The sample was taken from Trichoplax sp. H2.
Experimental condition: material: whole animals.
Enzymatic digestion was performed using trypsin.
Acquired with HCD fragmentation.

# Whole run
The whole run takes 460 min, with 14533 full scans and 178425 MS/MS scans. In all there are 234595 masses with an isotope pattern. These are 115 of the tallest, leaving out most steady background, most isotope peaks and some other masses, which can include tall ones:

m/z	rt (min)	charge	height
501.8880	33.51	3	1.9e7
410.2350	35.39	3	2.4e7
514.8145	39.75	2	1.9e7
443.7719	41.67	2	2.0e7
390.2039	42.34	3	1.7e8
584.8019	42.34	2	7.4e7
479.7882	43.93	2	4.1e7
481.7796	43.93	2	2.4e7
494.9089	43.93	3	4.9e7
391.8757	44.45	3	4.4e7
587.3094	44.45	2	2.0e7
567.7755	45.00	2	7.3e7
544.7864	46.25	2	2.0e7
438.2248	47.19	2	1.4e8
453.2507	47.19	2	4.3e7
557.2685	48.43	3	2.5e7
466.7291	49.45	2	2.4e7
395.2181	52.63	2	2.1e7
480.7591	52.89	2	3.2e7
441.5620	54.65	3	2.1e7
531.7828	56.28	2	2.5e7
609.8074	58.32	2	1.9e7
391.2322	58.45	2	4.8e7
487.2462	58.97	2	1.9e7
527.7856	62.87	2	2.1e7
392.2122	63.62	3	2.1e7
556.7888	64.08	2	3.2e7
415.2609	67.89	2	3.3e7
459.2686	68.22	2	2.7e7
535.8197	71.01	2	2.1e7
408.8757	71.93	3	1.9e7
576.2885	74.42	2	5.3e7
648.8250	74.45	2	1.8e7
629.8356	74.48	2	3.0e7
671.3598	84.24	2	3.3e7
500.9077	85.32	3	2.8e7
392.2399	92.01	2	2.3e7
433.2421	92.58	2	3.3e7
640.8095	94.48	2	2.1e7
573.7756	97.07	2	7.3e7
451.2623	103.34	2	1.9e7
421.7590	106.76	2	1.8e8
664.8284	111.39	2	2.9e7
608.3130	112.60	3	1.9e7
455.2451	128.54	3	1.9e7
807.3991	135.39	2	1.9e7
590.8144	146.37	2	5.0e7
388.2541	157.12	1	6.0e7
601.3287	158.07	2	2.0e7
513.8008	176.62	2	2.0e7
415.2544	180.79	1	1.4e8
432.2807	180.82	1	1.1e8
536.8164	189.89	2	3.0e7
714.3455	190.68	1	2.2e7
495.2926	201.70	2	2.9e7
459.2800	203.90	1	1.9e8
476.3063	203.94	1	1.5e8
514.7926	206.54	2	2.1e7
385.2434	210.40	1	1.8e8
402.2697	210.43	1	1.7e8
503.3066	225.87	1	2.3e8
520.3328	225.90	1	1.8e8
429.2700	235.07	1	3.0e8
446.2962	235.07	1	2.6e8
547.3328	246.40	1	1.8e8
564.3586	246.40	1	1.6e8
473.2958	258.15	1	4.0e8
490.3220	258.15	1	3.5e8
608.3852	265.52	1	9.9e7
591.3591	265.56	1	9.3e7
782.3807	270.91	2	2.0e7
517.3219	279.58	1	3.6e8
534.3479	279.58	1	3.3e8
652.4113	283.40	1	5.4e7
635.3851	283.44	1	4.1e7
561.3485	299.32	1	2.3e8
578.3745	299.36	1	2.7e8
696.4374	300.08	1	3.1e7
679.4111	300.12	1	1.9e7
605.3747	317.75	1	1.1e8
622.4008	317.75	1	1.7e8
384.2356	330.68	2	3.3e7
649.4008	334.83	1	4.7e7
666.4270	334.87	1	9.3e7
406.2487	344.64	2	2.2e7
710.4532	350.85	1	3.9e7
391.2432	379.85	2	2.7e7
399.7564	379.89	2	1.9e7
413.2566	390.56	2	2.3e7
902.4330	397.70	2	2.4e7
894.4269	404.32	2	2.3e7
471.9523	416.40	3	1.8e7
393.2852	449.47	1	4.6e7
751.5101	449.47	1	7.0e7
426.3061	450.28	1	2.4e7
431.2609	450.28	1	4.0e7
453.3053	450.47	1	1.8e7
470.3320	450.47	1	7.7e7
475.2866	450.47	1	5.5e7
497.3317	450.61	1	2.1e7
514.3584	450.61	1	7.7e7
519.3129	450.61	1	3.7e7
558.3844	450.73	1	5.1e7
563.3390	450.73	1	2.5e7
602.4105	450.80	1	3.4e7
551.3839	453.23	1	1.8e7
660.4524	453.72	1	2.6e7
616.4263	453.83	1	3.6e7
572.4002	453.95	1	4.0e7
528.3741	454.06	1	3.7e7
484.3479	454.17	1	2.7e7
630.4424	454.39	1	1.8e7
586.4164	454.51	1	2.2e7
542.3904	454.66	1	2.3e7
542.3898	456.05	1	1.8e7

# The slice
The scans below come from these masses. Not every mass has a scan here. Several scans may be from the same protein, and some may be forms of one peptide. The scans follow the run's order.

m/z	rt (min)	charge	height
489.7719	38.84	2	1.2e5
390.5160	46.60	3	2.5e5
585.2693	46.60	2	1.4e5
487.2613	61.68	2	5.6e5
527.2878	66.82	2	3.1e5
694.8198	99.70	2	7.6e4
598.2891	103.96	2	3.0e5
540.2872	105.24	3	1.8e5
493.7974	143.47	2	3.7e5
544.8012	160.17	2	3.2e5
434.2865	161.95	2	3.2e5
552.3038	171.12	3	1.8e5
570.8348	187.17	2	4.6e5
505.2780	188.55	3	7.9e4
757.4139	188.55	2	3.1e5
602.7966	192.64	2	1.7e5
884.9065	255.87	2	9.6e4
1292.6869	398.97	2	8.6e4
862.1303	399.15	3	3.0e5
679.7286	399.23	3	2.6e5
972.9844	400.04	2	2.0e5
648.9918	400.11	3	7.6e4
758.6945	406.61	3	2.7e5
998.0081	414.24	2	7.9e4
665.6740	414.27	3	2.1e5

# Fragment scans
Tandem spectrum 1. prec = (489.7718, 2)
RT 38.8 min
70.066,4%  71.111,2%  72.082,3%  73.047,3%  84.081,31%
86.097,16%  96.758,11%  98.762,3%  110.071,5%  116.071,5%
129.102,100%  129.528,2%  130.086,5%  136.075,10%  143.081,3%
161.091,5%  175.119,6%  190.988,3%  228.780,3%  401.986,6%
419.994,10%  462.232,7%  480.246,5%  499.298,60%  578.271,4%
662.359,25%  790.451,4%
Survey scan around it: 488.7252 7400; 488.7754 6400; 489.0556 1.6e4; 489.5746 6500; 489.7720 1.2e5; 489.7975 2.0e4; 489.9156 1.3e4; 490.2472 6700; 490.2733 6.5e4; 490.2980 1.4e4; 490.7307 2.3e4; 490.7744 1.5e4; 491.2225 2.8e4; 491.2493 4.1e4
Hits:
1. STKYPVQR (prob. 99%)
Peak identities:
499.298 y4
84.081 imm(K-NH3)
662.359 y5
136.075 imm(Y)
462.232 b4-H2O
175.119 y1
480.246 b4
161.091 a2
790.451 y6
70.066 imm(P)
72.082 imm(V)

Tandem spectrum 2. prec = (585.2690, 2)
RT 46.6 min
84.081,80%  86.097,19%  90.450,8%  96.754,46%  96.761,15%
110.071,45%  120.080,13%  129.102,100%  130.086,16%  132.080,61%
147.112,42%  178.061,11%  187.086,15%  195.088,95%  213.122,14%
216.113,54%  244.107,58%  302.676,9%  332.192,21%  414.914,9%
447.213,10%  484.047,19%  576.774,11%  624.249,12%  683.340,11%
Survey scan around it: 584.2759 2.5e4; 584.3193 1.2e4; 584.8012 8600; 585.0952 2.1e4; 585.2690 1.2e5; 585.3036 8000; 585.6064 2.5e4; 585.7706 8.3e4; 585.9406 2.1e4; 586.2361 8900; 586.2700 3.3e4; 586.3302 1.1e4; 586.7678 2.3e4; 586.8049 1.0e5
Hits:
1. GWENHVDGQK (prob. 99%)
Peak identities:
129.102 y1-H2O
84.081 imm(K-NH3)
244.107 b2
216.113 a2
110.071 imm(H)
147.112 y1
332.192 y3
130.086 y1-NH3
624.249 b5
683.340 y6
447.213 y4

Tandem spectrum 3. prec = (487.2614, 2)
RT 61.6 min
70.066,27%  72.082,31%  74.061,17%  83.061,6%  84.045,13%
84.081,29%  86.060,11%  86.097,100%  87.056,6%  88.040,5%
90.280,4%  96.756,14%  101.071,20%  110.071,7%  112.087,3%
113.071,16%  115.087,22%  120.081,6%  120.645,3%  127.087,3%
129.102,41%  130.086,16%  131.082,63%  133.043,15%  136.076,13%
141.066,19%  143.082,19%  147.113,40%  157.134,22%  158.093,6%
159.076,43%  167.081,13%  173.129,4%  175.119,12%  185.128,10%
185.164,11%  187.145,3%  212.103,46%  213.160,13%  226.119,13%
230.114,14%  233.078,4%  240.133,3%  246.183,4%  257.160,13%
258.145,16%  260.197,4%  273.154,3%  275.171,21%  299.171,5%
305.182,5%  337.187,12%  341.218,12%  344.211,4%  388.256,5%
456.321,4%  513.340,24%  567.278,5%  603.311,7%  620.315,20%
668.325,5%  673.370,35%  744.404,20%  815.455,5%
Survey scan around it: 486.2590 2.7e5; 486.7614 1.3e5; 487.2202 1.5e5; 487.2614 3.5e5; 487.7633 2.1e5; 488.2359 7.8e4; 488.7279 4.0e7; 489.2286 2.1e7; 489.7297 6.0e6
Hits:
1. ASAAC(cam)GPLVK (prob. 99%)
Peak identities:
86.097 imm(L/I)
131.082 a2
212.103 b3-H2O
159.076 b2
129.102 y1-H2O
147.113 y1
673.370 y6
72.082 imm(V)
84.081 imm(K-NH3)
70.066 imm(P)
513.340 y5
115.087 int(AA-CO)
744.404 y7
141.066 b2-H2O
143.082 int(AA)
130.086 y1-NH3
133.043 imm(C(cam))
230.114 b3
213.160 int(LV)
337.187 y6++
185.164 int(LV-CO)
815.455 y8
246.183 y2
456.321 y4

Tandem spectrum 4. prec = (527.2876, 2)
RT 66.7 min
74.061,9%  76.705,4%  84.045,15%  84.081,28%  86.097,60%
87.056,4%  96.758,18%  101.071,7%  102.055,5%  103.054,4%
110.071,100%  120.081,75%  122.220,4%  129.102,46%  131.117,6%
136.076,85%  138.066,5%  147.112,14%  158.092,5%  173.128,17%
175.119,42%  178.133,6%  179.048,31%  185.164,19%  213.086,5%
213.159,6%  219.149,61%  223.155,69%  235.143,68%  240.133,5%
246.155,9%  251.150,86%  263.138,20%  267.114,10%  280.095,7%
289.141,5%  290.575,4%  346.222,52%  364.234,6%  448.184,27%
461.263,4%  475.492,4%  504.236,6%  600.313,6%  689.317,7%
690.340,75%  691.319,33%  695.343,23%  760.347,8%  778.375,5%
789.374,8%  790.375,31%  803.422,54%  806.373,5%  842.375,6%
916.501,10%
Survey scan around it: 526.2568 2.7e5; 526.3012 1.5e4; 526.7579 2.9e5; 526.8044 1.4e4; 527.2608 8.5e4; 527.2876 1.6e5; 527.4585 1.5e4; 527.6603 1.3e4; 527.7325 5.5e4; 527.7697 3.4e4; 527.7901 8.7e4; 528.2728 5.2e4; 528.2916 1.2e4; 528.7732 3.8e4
Hits:
1. HLLPTETSR (prob. 70%)
Peak identities:
110.071 imm(H)
251.150 b2
690.340 y6
223.155 a2
86.097 imm(L/I)
803.422 y7
346.222 b3-H2O
175.119 y1
84.045 imm(E-H2O)
916.501 y8
74.061 imm(T)
364.234 b3
158.092 y1-NH3
102.055 imm(E)

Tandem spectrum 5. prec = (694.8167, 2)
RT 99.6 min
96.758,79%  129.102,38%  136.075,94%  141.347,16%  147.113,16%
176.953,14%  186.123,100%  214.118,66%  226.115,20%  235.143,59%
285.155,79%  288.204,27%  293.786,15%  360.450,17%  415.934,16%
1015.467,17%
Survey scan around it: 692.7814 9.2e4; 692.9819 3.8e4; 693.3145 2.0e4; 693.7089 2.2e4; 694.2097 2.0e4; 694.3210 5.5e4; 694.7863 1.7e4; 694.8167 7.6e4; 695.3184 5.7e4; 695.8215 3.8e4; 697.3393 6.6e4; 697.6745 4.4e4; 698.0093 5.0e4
Hits:
1. NVAVDENEDDIR (prob. 90%)
Peak identities:
186.123 a2
285.155 b3
214.118 b2
288.204 y2

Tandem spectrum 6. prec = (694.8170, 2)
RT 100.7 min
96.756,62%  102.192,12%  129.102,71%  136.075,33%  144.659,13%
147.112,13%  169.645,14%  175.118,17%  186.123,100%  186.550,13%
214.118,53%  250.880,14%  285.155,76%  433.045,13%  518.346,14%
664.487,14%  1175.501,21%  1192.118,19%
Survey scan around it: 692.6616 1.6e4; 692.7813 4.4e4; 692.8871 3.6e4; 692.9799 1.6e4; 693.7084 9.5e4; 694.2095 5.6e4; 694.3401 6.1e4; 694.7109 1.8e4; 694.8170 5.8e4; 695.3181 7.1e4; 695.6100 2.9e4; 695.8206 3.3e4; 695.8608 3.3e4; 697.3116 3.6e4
Hits:
1. NVAVDENEDDIR (prob. 90%)
Peak identities:
186.123 a2
285.155 b3
214.118 b2
1175.501 y10
175.118 y1

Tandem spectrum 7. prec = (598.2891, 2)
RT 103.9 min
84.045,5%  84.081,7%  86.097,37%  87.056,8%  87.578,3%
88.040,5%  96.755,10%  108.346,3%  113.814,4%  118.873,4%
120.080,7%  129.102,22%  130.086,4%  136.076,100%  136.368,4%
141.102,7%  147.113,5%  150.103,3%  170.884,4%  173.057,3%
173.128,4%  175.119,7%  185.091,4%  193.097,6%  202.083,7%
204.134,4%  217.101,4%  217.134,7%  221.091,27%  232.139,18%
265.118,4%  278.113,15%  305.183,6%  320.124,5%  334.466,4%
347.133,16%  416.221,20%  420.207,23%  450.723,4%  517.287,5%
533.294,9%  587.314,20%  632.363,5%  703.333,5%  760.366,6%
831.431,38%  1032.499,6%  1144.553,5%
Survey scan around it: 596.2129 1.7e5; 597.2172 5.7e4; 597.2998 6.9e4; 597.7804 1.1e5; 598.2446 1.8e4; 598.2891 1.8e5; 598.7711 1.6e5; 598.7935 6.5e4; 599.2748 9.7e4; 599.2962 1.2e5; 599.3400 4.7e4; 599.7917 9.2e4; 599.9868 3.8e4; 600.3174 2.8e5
Hits:
1. YGGSPFGPAGTGK (prob. 99%)
Peak identities:
136.076 imm(Y)
831.431 y9
221.091 b2
129.102 y1-H2O
587.314 y7
416.221 y9++
347.133 b4-H2O
278.113 b3
84.081 imm(K-NH3)
202.083 int(GGS)
120.080 imm(F)
305.183 y3
1032.499 y12
193.097 a2
147.113 y1
204.134 y2
185.091 int(SP)
130.086 y1-NH3

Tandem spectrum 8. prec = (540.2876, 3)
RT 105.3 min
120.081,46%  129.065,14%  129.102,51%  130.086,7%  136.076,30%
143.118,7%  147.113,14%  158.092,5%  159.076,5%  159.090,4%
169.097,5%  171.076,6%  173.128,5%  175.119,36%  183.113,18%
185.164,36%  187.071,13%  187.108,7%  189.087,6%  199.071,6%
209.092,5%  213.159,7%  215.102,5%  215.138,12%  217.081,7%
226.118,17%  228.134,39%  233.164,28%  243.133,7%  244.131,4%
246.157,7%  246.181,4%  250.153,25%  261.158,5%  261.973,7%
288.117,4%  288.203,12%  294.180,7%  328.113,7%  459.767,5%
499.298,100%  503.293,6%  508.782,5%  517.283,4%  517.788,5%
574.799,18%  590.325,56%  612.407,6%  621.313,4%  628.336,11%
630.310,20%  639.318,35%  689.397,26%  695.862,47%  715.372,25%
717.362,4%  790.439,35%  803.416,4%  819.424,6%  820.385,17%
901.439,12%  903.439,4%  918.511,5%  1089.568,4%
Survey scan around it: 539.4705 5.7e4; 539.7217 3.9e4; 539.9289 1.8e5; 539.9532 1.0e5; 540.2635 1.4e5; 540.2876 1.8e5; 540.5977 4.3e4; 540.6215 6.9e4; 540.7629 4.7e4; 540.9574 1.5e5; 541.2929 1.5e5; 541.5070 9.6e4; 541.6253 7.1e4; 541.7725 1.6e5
Hits:
1. GAVIEDDKTVSSQLR as its M+1 isotope (prob. 99%)
Peak identities:
590.325 y5
695.862 y12++
228.134 b3
175.119 y1
790.439 y7
639.318 y11++
689.397 y6
630.310 y11-H2O++
574.799 y10++
129.065 b2
288.203 y2
503.293 y4
517.788 y9++ isotope
158.092 y1-NH3
459.767 y8++
517.283 y9++

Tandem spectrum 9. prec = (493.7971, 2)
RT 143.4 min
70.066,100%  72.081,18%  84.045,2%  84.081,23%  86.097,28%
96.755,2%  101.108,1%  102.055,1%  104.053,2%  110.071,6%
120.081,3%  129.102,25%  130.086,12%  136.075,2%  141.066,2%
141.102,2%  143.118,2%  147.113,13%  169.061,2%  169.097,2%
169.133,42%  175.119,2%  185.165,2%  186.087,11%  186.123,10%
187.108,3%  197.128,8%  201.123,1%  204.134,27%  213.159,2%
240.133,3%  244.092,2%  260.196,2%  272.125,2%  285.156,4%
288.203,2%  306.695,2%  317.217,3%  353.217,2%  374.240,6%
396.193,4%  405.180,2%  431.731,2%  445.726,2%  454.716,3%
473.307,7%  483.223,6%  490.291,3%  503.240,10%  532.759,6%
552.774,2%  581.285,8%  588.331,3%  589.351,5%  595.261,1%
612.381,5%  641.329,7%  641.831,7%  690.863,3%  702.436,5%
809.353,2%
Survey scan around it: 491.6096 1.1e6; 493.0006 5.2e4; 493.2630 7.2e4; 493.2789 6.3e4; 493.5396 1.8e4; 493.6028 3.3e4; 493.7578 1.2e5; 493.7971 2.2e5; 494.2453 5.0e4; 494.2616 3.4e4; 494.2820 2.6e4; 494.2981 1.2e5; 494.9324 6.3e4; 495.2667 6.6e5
Hits:
1. ANVLVTELK (prob. 99%)
Peak identities:
86.097 imm(L/I)
129.102 y1-H2O
84.081 imm(K-NH3)
72.081 imm(V)
147.113 y1
130.086 y1-NH3
186.087 b2
589.351 y5
702.436 y6
285.156 b3
490.291 y4
169.061 b2-NH3
260.196 y2
84.045 imm(E-H2O)
101.108 imm(K)
102.055 imm(E)

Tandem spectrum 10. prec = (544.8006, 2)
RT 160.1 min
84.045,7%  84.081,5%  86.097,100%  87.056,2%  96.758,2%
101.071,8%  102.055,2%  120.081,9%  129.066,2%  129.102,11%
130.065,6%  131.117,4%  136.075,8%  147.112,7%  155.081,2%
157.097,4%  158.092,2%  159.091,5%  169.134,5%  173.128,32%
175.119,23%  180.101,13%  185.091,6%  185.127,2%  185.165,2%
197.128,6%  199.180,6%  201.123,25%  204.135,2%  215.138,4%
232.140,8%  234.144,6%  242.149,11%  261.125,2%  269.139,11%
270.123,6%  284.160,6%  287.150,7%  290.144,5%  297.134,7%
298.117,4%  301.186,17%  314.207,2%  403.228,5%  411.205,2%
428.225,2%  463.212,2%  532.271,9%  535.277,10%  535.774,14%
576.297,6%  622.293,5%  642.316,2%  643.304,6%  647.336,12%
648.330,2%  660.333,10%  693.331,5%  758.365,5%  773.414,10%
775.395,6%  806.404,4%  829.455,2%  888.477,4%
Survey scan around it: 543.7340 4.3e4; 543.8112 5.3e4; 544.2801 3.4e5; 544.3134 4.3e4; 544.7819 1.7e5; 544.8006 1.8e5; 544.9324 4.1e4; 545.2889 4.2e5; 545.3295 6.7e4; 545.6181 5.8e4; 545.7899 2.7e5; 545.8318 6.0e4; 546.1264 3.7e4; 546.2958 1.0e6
Hits:
1. SLLQALNDSK (prob. 99%)
Peak identities:
86.097 imm(L/I)
173.128 a2
201.123 b2
647.336 y6
129.102 y1-H2O
101.071 imm(Q)
84.045 imm(Q-NH3)
147.112 y1
234.144 y2
576.297 y5
775.395 y7
758.365 y7-NH3
84.081 imm(K-NH3)
888.477 y8
463.212 y4
314.207 b3
87.056 imm(N)
Likely also present: QWLQEIDR [z=2] - y1 175.119, y2 290.144, y3 403.228, b3 428.225, y4 532.271, y5 660.333, y6 773.414

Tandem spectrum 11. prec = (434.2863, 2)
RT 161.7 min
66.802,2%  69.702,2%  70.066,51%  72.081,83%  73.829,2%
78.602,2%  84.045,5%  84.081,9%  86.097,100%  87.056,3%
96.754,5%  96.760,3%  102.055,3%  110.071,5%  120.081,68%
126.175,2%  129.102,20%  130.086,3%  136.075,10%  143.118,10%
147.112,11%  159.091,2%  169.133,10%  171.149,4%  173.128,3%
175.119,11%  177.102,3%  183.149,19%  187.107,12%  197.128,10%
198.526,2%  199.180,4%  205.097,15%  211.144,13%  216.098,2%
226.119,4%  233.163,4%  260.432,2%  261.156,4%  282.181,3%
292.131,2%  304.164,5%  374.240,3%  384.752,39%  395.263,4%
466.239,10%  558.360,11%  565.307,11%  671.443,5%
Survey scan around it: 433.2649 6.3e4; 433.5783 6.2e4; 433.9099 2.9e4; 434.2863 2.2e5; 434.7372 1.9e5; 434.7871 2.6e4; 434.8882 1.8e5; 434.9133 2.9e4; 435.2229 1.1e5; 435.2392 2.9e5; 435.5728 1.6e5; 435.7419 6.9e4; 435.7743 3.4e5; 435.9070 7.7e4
Hits:
1. VPLAILNK (prob. 99%)
Peak identities:
86.097 imm(L/I)
72.081 imm(V)
70.066 imm(P)
384.752 y7++
129.102 y1-H2O
183.149 int(PL-CO)
211.144 int(PL)
558.360 y5
147.112 y1
197.128 b2
169.133 a2
84.081 imm(K-NH3)
671.443 y6
261.156 y2
395.263 int(PLAI)
282.181 int(PLA)
374.240 y3
130.086 y1-NH3
87.056 imm(N)

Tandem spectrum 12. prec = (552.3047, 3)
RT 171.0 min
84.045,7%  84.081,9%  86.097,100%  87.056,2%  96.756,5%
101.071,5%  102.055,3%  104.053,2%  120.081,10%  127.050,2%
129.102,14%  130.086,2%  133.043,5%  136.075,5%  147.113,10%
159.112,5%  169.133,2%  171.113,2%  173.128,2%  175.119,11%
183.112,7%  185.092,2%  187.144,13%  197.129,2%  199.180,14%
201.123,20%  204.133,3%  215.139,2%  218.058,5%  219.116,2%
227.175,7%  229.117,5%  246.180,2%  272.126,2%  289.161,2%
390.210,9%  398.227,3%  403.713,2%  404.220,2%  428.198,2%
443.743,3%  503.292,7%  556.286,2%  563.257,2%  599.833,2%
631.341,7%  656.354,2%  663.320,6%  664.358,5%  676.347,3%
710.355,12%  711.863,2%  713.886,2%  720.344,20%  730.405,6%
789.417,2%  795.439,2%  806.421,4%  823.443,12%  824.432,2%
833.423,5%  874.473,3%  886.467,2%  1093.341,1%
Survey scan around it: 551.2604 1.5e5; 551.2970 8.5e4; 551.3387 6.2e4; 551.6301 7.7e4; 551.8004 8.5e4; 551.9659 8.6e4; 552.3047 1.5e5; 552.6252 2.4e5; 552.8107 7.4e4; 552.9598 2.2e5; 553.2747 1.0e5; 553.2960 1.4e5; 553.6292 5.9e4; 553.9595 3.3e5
Hits:
1. EVVEEDLAKVEPAVK (prob. 90%)
Peak identities:
86.097 imm(L/I)
201.123 a2
129.102 y1-H2O
147.113 y1
84.081 imm(K-NH3)
84.045 imm(E-H2O)
159.112 y3++
229.117 b2
664.358 y12++
102.055 a1
130.086 y1-NH3
599.833 y11++
713.886 y13++
246.180 y2

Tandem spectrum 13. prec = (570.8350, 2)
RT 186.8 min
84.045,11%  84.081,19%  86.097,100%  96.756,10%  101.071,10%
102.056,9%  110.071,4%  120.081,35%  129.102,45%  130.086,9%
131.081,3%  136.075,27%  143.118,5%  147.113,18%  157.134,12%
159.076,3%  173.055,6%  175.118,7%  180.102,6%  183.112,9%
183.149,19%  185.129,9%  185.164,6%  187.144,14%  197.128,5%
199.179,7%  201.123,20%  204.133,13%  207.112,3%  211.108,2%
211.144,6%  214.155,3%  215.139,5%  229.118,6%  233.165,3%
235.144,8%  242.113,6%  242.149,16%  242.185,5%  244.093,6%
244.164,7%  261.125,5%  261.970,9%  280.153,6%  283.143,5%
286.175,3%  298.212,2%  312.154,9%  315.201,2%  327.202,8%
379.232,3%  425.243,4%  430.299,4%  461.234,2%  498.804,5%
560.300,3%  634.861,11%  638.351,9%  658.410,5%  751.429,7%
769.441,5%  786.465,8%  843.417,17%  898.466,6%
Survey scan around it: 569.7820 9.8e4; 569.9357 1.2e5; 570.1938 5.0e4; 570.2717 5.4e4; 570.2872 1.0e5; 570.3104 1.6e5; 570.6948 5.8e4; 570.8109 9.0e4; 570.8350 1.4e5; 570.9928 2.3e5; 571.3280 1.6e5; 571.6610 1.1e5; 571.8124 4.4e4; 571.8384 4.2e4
Hits:
1. SGPIQVELIGK (prob. 99%)
Peak identities:
86.097 imm(L/I)
129.102 y1-H2O
84.081 imm(K-NH3)
147.113 y1
204.133 y2
84.045 imm(E-H2O)
101.071 imm(Q)
102.056 imm(E)
130.086 y1-NH3
786.465 y7
242.113 b3
498.804 y9++
658.410 y6
769.441 y7-NH3
430.299 y4
Likely also present: AGIM(ox)LSGTFVK [z=2] - b3 242.149, y6 638.351, y7 751.429, y8 898.466

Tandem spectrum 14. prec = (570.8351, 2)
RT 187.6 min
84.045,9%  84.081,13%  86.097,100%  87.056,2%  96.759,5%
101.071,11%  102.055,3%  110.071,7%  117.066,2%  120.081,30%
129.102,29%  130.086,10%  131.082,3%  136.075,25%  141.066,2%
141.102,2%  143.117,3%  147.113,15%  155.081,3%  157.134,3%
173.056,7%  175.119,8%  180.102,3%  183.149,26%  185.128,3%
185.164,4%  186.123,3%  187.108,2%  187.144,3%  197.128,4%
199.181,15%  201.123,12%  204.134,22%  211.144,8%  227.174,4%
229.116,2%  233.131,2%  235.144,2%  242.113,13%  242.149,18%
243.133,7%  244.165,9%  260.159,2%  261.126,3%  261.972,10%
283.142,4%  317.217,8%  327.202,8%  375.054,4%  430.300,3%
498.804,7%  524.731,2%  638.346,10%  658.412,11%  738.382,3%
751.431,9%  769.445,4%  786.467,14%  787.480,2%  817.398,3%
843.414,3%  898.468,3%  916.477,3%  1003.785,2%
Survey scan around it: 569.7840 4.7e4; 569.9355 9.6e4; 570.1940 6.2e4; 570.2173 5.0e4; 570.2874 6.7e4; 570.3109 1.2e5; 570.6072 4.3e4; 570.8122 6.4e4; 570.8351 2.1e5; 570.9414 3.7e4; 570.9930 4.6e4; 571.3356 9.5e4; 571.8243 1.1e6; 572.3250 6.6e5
Same precursor as scan 13. Recurring here: that scan's b3, y1, y2, y4, y6, y7 and y9++.
Hits:
1. SGPIQVELIGK (prob. 99%)
Peak identities:
86.097 imm(L/I)
129.102 y1-H2O
204.134 y2
147.113 y1
786.467 y7
242.113 b3
84.081 imm(K-NH3)
658.412 y6
101.071 imm(Q)
130.086 y1-NH3
84.045 imm(E-H2O)
317.217 y3
498.804 y9++
769.445 y7-NH3
186.123 y2-H2O
430.300 y4
102.055 imm(E)
117.066 a2
187.108 y2-NH3
Likely also present: AGIM(ox)LSGTFVK [z=2] - b3 242.149, y6 638.346, y7 751.431, y8 898.468

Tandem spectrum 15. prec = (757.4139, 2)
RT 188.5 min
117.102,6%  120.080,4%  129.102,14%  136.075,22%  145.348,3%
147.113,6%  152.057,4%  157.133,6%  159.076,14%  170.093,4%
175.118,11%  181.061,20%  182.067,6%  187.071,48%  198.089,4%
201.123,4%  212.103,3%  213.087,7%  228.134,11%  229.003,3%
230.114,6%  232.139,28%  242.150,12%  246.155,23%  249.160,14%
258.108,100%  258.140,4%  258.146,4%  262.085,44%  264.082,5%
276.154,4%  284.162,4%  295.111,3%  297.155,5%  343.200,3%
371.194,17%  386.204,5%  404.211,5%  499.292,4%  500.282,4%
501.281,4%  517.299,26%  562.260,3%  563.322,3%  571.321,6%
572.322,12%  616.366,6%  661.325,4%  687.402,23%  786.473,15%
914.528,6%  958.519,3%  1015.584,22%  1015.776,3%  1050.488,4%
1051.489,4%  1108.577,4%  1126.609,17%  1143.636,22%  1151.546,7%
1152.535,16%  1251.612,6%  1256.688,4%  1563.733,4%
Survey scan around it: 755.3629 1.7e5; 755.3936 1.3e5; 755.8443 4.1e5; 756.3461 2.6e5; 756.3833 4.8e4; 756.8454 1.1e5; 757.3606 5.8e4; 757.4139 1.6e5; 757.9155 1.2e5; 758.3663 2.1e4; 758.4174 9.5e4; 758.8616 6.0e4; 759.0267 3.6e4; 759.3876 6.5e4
Hits:
1. DAAIQTQVAVLQEK (prob. 99%)
Peak identities:
258.108 b3
187.071 b2
517.299 y4
687.402 y6
1143.636 y10
1015.584 y9
1126.609 y10-NH3
371.194 b4
786.473 y7
129.102 y1-H2O
159.076 a2
242.150 int(IQ)
572.322 y10++
228.134 int(QV)
230.114 a3
147.113 y1
914.528 y8
616.366 y5
404.211 y3
386.204 y3-H2O
276.154 y2
499.292 y4-H2O
258.146 y2-H2O
343.200 a4
563.322 y10-H2O++

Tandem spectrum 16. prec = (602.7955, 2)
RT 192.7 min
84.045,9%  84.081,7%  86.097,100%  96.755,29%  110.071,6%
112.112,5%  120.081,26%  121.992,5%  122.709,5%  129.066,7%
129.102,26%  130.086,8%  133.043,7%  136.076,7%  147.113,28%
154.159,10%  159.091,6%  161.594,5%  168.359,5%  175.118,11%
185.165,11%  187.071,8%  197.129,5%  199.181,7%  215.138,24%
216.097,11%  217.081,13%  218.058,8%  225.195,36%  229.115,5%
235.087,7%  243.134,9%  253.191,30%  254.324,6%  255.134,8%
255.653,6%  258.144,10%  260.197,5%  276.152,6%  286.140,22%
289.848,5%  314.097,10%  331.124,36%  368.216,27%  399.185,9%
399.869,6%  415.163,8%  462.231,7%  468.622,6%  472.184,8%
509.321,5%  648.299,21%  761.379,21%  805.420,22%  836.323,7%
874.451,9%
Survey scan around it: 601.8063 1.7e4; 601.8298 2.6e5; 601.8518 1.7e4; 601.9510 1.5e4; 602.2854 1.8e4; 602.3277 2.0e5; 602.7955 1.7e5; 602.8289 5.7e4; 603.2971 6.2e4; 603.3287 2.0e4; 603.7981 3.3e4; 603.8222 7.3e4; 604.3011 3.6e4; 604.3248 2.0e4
Hits:
1. TNDLLGEWEK (prob. 99%)
Peak identities:
86.097 imm(L/I)
331.124 b3
147.113 y1
129.102 y1-H2O
761.379 y6
648.299 y5
216.097 b2
258.144 y2-H2O
314.097 b3-NH3
84.045 imm(E-H2O)
874.451 y7
130.086 y1-NH3
84.081 imm(K-NH3)
462.231 y3
159.091 imm(W)
276.152 y2

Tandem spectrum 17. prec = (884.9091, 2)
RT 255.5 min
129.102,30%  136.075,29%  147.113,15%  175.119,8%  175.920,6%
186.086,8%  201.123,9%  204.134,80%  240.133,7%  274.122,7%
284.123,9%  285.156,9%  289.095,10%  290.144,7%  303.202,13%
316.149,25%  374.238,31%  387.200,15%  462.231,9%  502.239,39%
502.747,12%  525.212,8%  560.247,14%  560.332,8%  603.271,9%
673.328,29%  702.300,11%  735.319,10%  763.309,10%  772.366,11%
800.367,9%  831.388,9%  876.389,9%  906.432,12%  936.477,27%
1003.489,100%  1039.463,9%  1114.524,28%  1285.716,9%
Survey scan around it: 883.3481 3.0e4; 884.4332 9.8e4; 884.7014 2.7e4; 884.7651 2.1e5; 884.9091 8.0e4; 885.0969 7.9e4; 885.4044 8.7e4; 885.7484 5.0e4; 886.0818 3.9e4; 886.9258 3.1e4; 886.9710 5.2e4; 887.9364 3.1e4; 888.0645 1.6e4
Hits:
1. SDLALTEYLC(cam)TPDDR (prob. 98%)
Peak identities:
136.075 imm(Y)
316.149 b3
763.309 y6
603.271 y5
1039.463 y8
876.389 y7
175.119 y1
290.144 y2

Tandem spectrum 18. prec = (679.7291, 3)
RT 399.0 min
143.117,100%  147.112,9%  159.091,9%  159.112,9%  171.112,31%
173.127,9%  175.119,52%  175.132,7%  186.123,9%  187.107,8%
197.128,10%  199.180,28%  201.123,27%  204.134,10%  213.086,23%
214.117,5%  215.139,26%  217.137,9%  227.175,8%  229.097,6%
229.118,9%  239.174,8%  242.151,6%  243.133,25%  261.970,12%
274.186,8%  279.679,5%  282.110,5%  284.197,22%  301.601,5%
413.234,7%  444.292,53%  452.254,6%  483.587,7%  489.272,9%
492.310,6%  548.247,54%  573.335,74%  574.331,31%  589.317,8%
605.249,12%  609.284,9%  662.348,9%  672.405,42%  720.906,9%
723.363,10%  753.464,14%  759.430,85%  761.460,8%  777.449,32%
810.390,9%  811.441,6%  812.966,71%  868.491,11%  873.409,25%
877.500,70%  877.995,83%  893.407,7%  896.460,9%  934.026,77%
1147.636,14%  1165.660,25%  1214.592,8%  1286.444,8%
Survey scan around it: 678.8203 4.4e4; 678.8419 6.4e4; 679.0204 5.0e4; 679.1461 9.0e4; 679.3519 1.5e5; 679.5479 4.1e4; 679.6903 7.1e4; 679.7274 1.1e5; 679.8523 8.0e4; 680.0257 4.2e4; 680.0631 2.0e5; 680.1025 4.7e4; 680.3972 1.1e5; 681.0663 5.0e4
Hits:
1. GILEALRPVESLSVEGLVR (prob. 99%)
Peak identities:
143.117 a2
759.430 y7
877.995 y16++ isotope
934.026 y17++
573.335 y5
812.966 y15++
877.500 y16++
444.292 y4
175.119 y1
672.405 y6
777.449 y14++
574.331 b11-H2O++
171.112 b2
199.180 int(IL-CO)
201.123 int(SL)
215.139 int(LE-CO)
243.133 int(LE)
1165.660 b11
284.197 b3
1147.636 b11-H2O
753.464 b7
868.491 y16-H2O++
197.128 int(PV)
720.906 y13++
159.112 int(SV-CO)
173.127 int(SL-CO)
229.118 int(VE)
187.107 int(SV)
274.186 y2
227.175 int(IL)
413.234 b4

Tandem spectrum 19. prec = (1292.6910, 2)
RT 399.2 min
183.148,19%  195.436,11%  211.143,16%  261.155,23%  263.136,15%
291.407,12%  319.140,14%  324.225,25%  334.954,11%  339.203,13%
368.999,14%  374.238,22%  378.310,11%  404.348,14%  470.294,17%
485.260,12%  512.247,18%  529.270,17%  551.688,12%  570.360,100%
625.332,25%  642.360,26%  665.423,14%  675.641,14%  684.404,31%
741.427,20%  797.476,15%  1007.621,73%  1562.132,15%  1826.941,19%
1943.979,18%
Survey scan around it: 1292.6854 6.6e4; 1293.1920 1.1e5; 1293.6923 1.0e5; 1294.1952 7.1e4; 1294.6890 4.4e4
Hits:
1. FGNPLLVQDVESYDPILNPVLNK (prob. 90%)
Peak identities:
570.360 y5
1007.621 y9
684.404 y6
642.360 b6
625.332 b6-NH3
324.225 int(PLL)
261.155 y2
374.238 y3
741.427 b7
183.148 int(PL-CO)
512.247 b5-NH3
529.270 b5
211.143 int(PL)
797.476 y7
319.140 b3

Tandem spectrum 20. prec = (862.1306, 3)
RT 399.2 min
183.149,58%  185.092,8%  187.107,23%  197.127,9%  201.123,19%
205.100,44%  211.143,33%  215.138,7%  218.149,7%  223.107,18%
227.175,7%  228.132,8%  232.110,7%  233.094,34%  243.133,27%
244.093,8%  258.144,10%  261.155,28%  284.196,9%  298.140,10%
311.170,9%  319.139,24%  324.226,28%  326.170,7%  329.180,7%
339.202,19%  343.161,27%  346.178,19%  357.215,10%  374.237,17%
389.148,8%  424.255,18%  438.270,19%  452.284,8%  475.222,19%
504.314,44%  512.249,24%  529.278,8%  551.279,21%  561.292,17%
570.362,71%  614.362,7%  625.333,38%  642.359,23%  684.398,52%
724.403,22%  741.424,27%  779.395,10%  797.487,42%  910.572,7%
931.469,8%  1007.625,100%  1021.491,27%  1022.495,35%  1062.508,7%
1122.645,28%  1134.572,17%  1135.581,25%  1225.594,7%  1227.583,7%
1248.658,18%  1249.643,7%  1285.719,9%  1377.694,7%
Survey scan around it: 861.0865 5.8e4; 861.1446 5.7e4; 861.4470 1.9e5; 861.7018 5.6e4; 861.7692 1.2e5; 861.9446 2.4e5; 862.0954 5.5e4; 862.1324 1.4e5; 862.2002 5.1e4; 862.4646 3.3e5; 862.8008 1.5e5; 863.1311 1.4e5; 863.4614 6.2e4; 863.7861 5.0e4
The same neutral mass as scan 19, at another charge and at about the same time. Shared peaks include scan 19's b6, b7, y2, y3, y5, y6, y7 and y9.
Hits:
1. FGNPLLVQDVESYDPILNPVLNK (prob. 99%)
Peak identities:
1007.625 y9
570.362 y5
183.149 int(PL-CO)
684.398 y6
205.100 b2
504.314 y9++
797.487 y7
625.333 b6-NH3
211.143 int(PL)
1122.645 y10
261.155 y2
324.226 int(PLL)
343.161 int(VQD)
741.424 b7
319.139 b3
512.249 b5-NH3
642.359 b6
724.403 b7-NH3
438.270 int(NPLL)
424.255 int(LNPV)
374.237 y3
357.215 y3-NH3
311.170 int(NPV)
197.127 int(PV)
1285.719 y11
244.093 int(QD)
228.132 int(VQ)
529.278 b5
227.175 int(LL)
326.170 int(DPI)
614.362 a6
910.572 y8

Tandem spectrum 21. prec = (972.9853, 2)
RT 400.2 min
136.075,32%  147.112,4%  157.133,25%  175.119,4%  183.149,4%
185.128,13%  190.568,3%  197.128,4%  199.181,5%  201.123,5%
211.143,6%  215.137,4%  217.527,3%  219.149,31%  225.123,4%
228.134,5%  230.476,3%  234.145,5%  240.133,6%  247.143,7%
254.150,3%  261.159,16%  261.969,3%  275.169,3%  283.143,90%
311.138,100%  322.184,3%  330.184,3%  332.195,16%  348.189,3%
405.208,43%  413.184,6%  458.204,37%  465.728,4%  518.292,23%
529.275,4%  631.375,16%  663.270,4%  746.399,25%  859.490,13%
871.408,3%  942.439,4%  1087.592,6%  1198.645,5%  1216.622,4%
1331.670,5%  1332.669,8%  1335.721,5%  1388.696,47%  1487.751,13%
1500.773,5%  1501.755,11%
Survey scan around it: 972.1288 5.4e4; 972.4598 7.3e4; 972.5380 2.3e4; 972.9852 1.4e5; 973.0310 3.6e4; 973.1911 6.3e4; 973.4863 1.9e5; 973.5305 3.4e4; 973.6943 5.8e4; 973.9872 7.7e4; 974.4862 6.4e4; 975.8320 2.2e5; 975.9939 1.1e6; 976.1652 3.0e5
Hits:
1. FYFVGDEDLLDIIGNSK (prob. 99%)
Peak identities:
311.138 b2
283.143 a2
1388.696 y13
405.208 y4
458.204 b3
136.075 imm(Y)
219.149 int(FV-CO)
746.399 y7
518.292 y5
631.375 y6
859.490 y8
1487.751 y14
1332.669 y12 isotope
247.143 int(FV)
1087.592 y10
234.145 y2
1331.670 y12
1198.645 y11-H2O
1216.622 y11
147.112 y1
348.189 y3

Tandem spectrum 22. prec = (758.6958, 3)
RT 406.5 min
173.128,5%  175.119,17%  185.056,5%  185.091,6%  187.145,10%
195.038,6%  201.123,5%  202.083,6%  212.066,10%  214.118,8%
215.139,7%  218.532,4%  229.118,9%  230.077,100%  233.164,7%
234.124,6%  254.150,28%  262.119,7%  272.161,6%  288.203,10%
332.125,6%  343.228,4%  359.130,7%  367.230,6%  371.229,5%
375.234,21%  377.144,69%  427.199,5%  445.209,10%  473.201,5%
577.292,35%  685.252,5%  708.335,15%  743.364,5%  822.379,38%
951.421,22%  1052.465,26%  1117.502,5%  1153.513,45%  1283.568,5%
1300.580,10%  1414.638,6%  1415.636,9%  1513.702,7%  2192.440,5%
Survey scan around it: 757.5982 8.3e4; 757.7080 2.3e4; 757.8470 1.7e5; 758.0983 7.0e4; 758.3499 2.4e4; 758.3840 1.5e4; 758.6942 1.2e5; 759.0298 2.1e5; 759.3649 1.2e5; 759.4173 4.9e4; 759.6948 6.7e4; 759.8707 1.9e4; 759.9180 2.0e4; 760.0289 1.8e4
Hits:
1. DNFIGTIVNFTTENMSDSIR (prob. 99%)
Peak identities:
230.077 b2
377.144 b3
1153.513 y10
822.379 y7
577.292 y5
254.150 int(IGT-H2O)
1052.465 y9
951.421 y8
375.234 y3
175.119 y1
708.335 y6
212.066 b2-H2O
1300.580 y11
187.145 int(TI-CO)
288.203 y2
1415.636 y12 isotope
214.118 int(VN)
262.119 int(NF)
359.130 b3-H2O
215.139 int(TI)
1513.702 y13
1414.638 y12
272.161 int(IGT)
234.124 int(NF-CO)
202.083 a2
201.123 int(SI)
743.364 b7-H2O
371.229 int(GTIV)
473.201 b4-NH3
1283.568 y11-NH3
173.128 int(SI-CO)

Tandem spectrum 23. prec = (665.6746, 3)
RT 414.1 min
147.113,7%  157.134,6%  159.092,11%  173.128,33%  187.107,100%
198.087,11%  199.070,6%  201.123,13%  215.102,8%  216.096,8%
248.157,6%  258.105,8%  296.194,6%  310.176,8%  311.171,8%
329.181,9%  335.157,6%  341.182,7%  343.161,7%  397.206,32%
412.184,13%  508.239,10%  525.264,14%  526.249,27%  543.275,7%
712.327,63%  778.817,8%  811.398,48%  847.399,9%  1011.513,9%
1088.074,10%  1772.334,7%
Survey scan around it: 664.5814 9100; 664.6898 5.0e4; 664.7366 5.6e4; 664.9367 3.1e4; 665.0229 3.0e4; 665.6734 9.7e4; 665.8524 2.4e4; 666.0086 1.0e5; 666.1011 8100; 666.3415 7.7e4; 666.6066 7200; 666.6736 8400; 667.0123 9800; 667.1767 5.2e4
Hits:
1. DVQSLIAEGASLVWESYK (prob. 99%)
Peak identities:
187.107 a2
712.327 y5
811.398 y6
173.128 int(SL-CO)
397.206 y3
526.249 y4
525.264 b5-H2O
412.184 b4-H2O
201.123 int(SL)
198.087 int(QS-H2O)
159.092 imm(W)
508.239 y4-H2O
329.181 int(QSL)
1011.513 y8
216.096 int(QS)
310.176 y2
215.102 b2
311.171 int(QSL-H2O)
543.275 b5
147.113 y1
343.161 b3

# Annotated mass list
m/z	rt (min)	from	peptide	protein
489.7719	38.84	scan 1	STKYPVQR	Dynein heavy chain, cytosolic (B3RXD8)
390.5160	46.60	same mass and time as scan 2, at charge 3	GWENHVDGQK	Dynein heavy chain, cytosolic (B3RXD8)
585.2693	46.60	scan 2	GWENHVDGQK	Dynein heavy chain, cytosolic (B3RXD8)
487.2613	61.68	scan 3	ASAAC(cam)GPLVK	Dynein heavy chain, cytosolic (B3RXD8)
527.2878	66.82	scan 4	HLLPTETSR (uncertain)	Dynein heavy chain, cytosolic (B3RXD8), if the peptide is right
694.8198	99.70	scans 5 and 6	NVAVDENEDDIR	Dynein heavy chain, cytosolic (B3RXD8)
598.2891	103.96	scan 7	YGGSPFGPAGTGK	Dynein heavy chain, cytosolic (B3RXD8)
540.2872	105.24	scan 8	GAVIEDDKTVSSQLR as its M+1 isotope	Dynein heavy chain, cytosolic (B3RXD8)
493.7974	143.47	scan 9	ANVLVTELK	Dynein heavy chain, cytosolic (B3RXD8)
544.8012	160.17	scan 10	SLLQALNDSK	Dynein heavy chain, cytosolic (B3RXD8)
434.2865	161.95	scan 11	VPLAILNK	Dynein heavy chain, cytosolic (B3RXD8)
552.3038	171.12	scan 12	EVVEEDLAKVEPAVK	Dynein heavy chain, cytosolic (B3RXD8)
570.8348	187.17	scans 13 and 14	SGPIQVELIGK	Dynein heavy chain, cytosolic (B3RXD8)
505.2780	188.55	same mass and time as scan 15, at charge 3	DAAIQTQVAVLQEK	Dynein heavy chain, cytosolic (B3RXD8)
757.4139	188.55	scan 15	DAAIQTQVAVLQEK	Dynein heavy chain, cytosolic (B3RXD8)
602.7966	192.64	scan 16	TNDLLGEWEK	Dynein heavy chain, cytosolic (B3RXD8)
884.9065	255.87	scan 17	SDLALTEYLC(cam)TPDDR	Dynein heavy chain, cytosolic (B3RXD8)
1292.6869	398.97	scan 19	FGNPLLVQDVESYDPILNPVLNK	Dynein heavy chain, cytosolic (B3RXD8)
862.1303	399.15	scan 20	FGNPLLVQDVESYDPILNPVLNK	Dynein heavy chain, cytosolic (B3RXD8)
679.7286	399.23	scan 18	GILEALRPVESLSVEGLVR	Dynein heavy chain, cytosolic (B3RXD8)
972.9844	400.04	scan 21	FYFVGDEDLLDIIGNSK	Dynein heavy chain, cytosolic (B3RXD8)
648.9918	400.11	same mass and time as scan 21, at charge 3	FYFVGDEDLLDIIGNSK	Dynein heavy chain, cytosolic (B3RXD8)
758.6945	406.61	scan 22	DNFIGTIVNFTTENMSDSIR	Dynein heavy chain, cytosolic (B3RXD8)
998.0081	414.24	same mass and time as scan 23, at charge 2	DVQSLIAEGASLVWESYK	Dynein heavy chain, cytosolic (B3RXD8)
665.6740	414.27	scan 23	DVQSLIAEGASLVWESYK	Dynein heavy chain, cytosolic (B3RXD8)

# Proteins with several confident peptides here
- Scans 1, 2, 3, 5, 6, 7, 8, 9, 10, 11, 12, 13, 14, 15, 16, 17, 18, 19, 20, 21, 22 and 23: 19 peptides of Dynein heavy chain, cytosolic (TRIADDRAFT_24890, B3RXD8, Trichoplax adhaerens). These scans cover residues 133-147, 382-389, 684-693, 773-780, 824-841, 1237-1250, 1262-1271, 1403-1411, 1636-1652, 1906-1918, 2000-2010, 2390-2401, 2807-2825, 3278-3292, 3347-3366, 3386-3395, 3546-3560, 3630-3652 and 3749-3758 of its 4654 residues. Scan 4 may belong here too.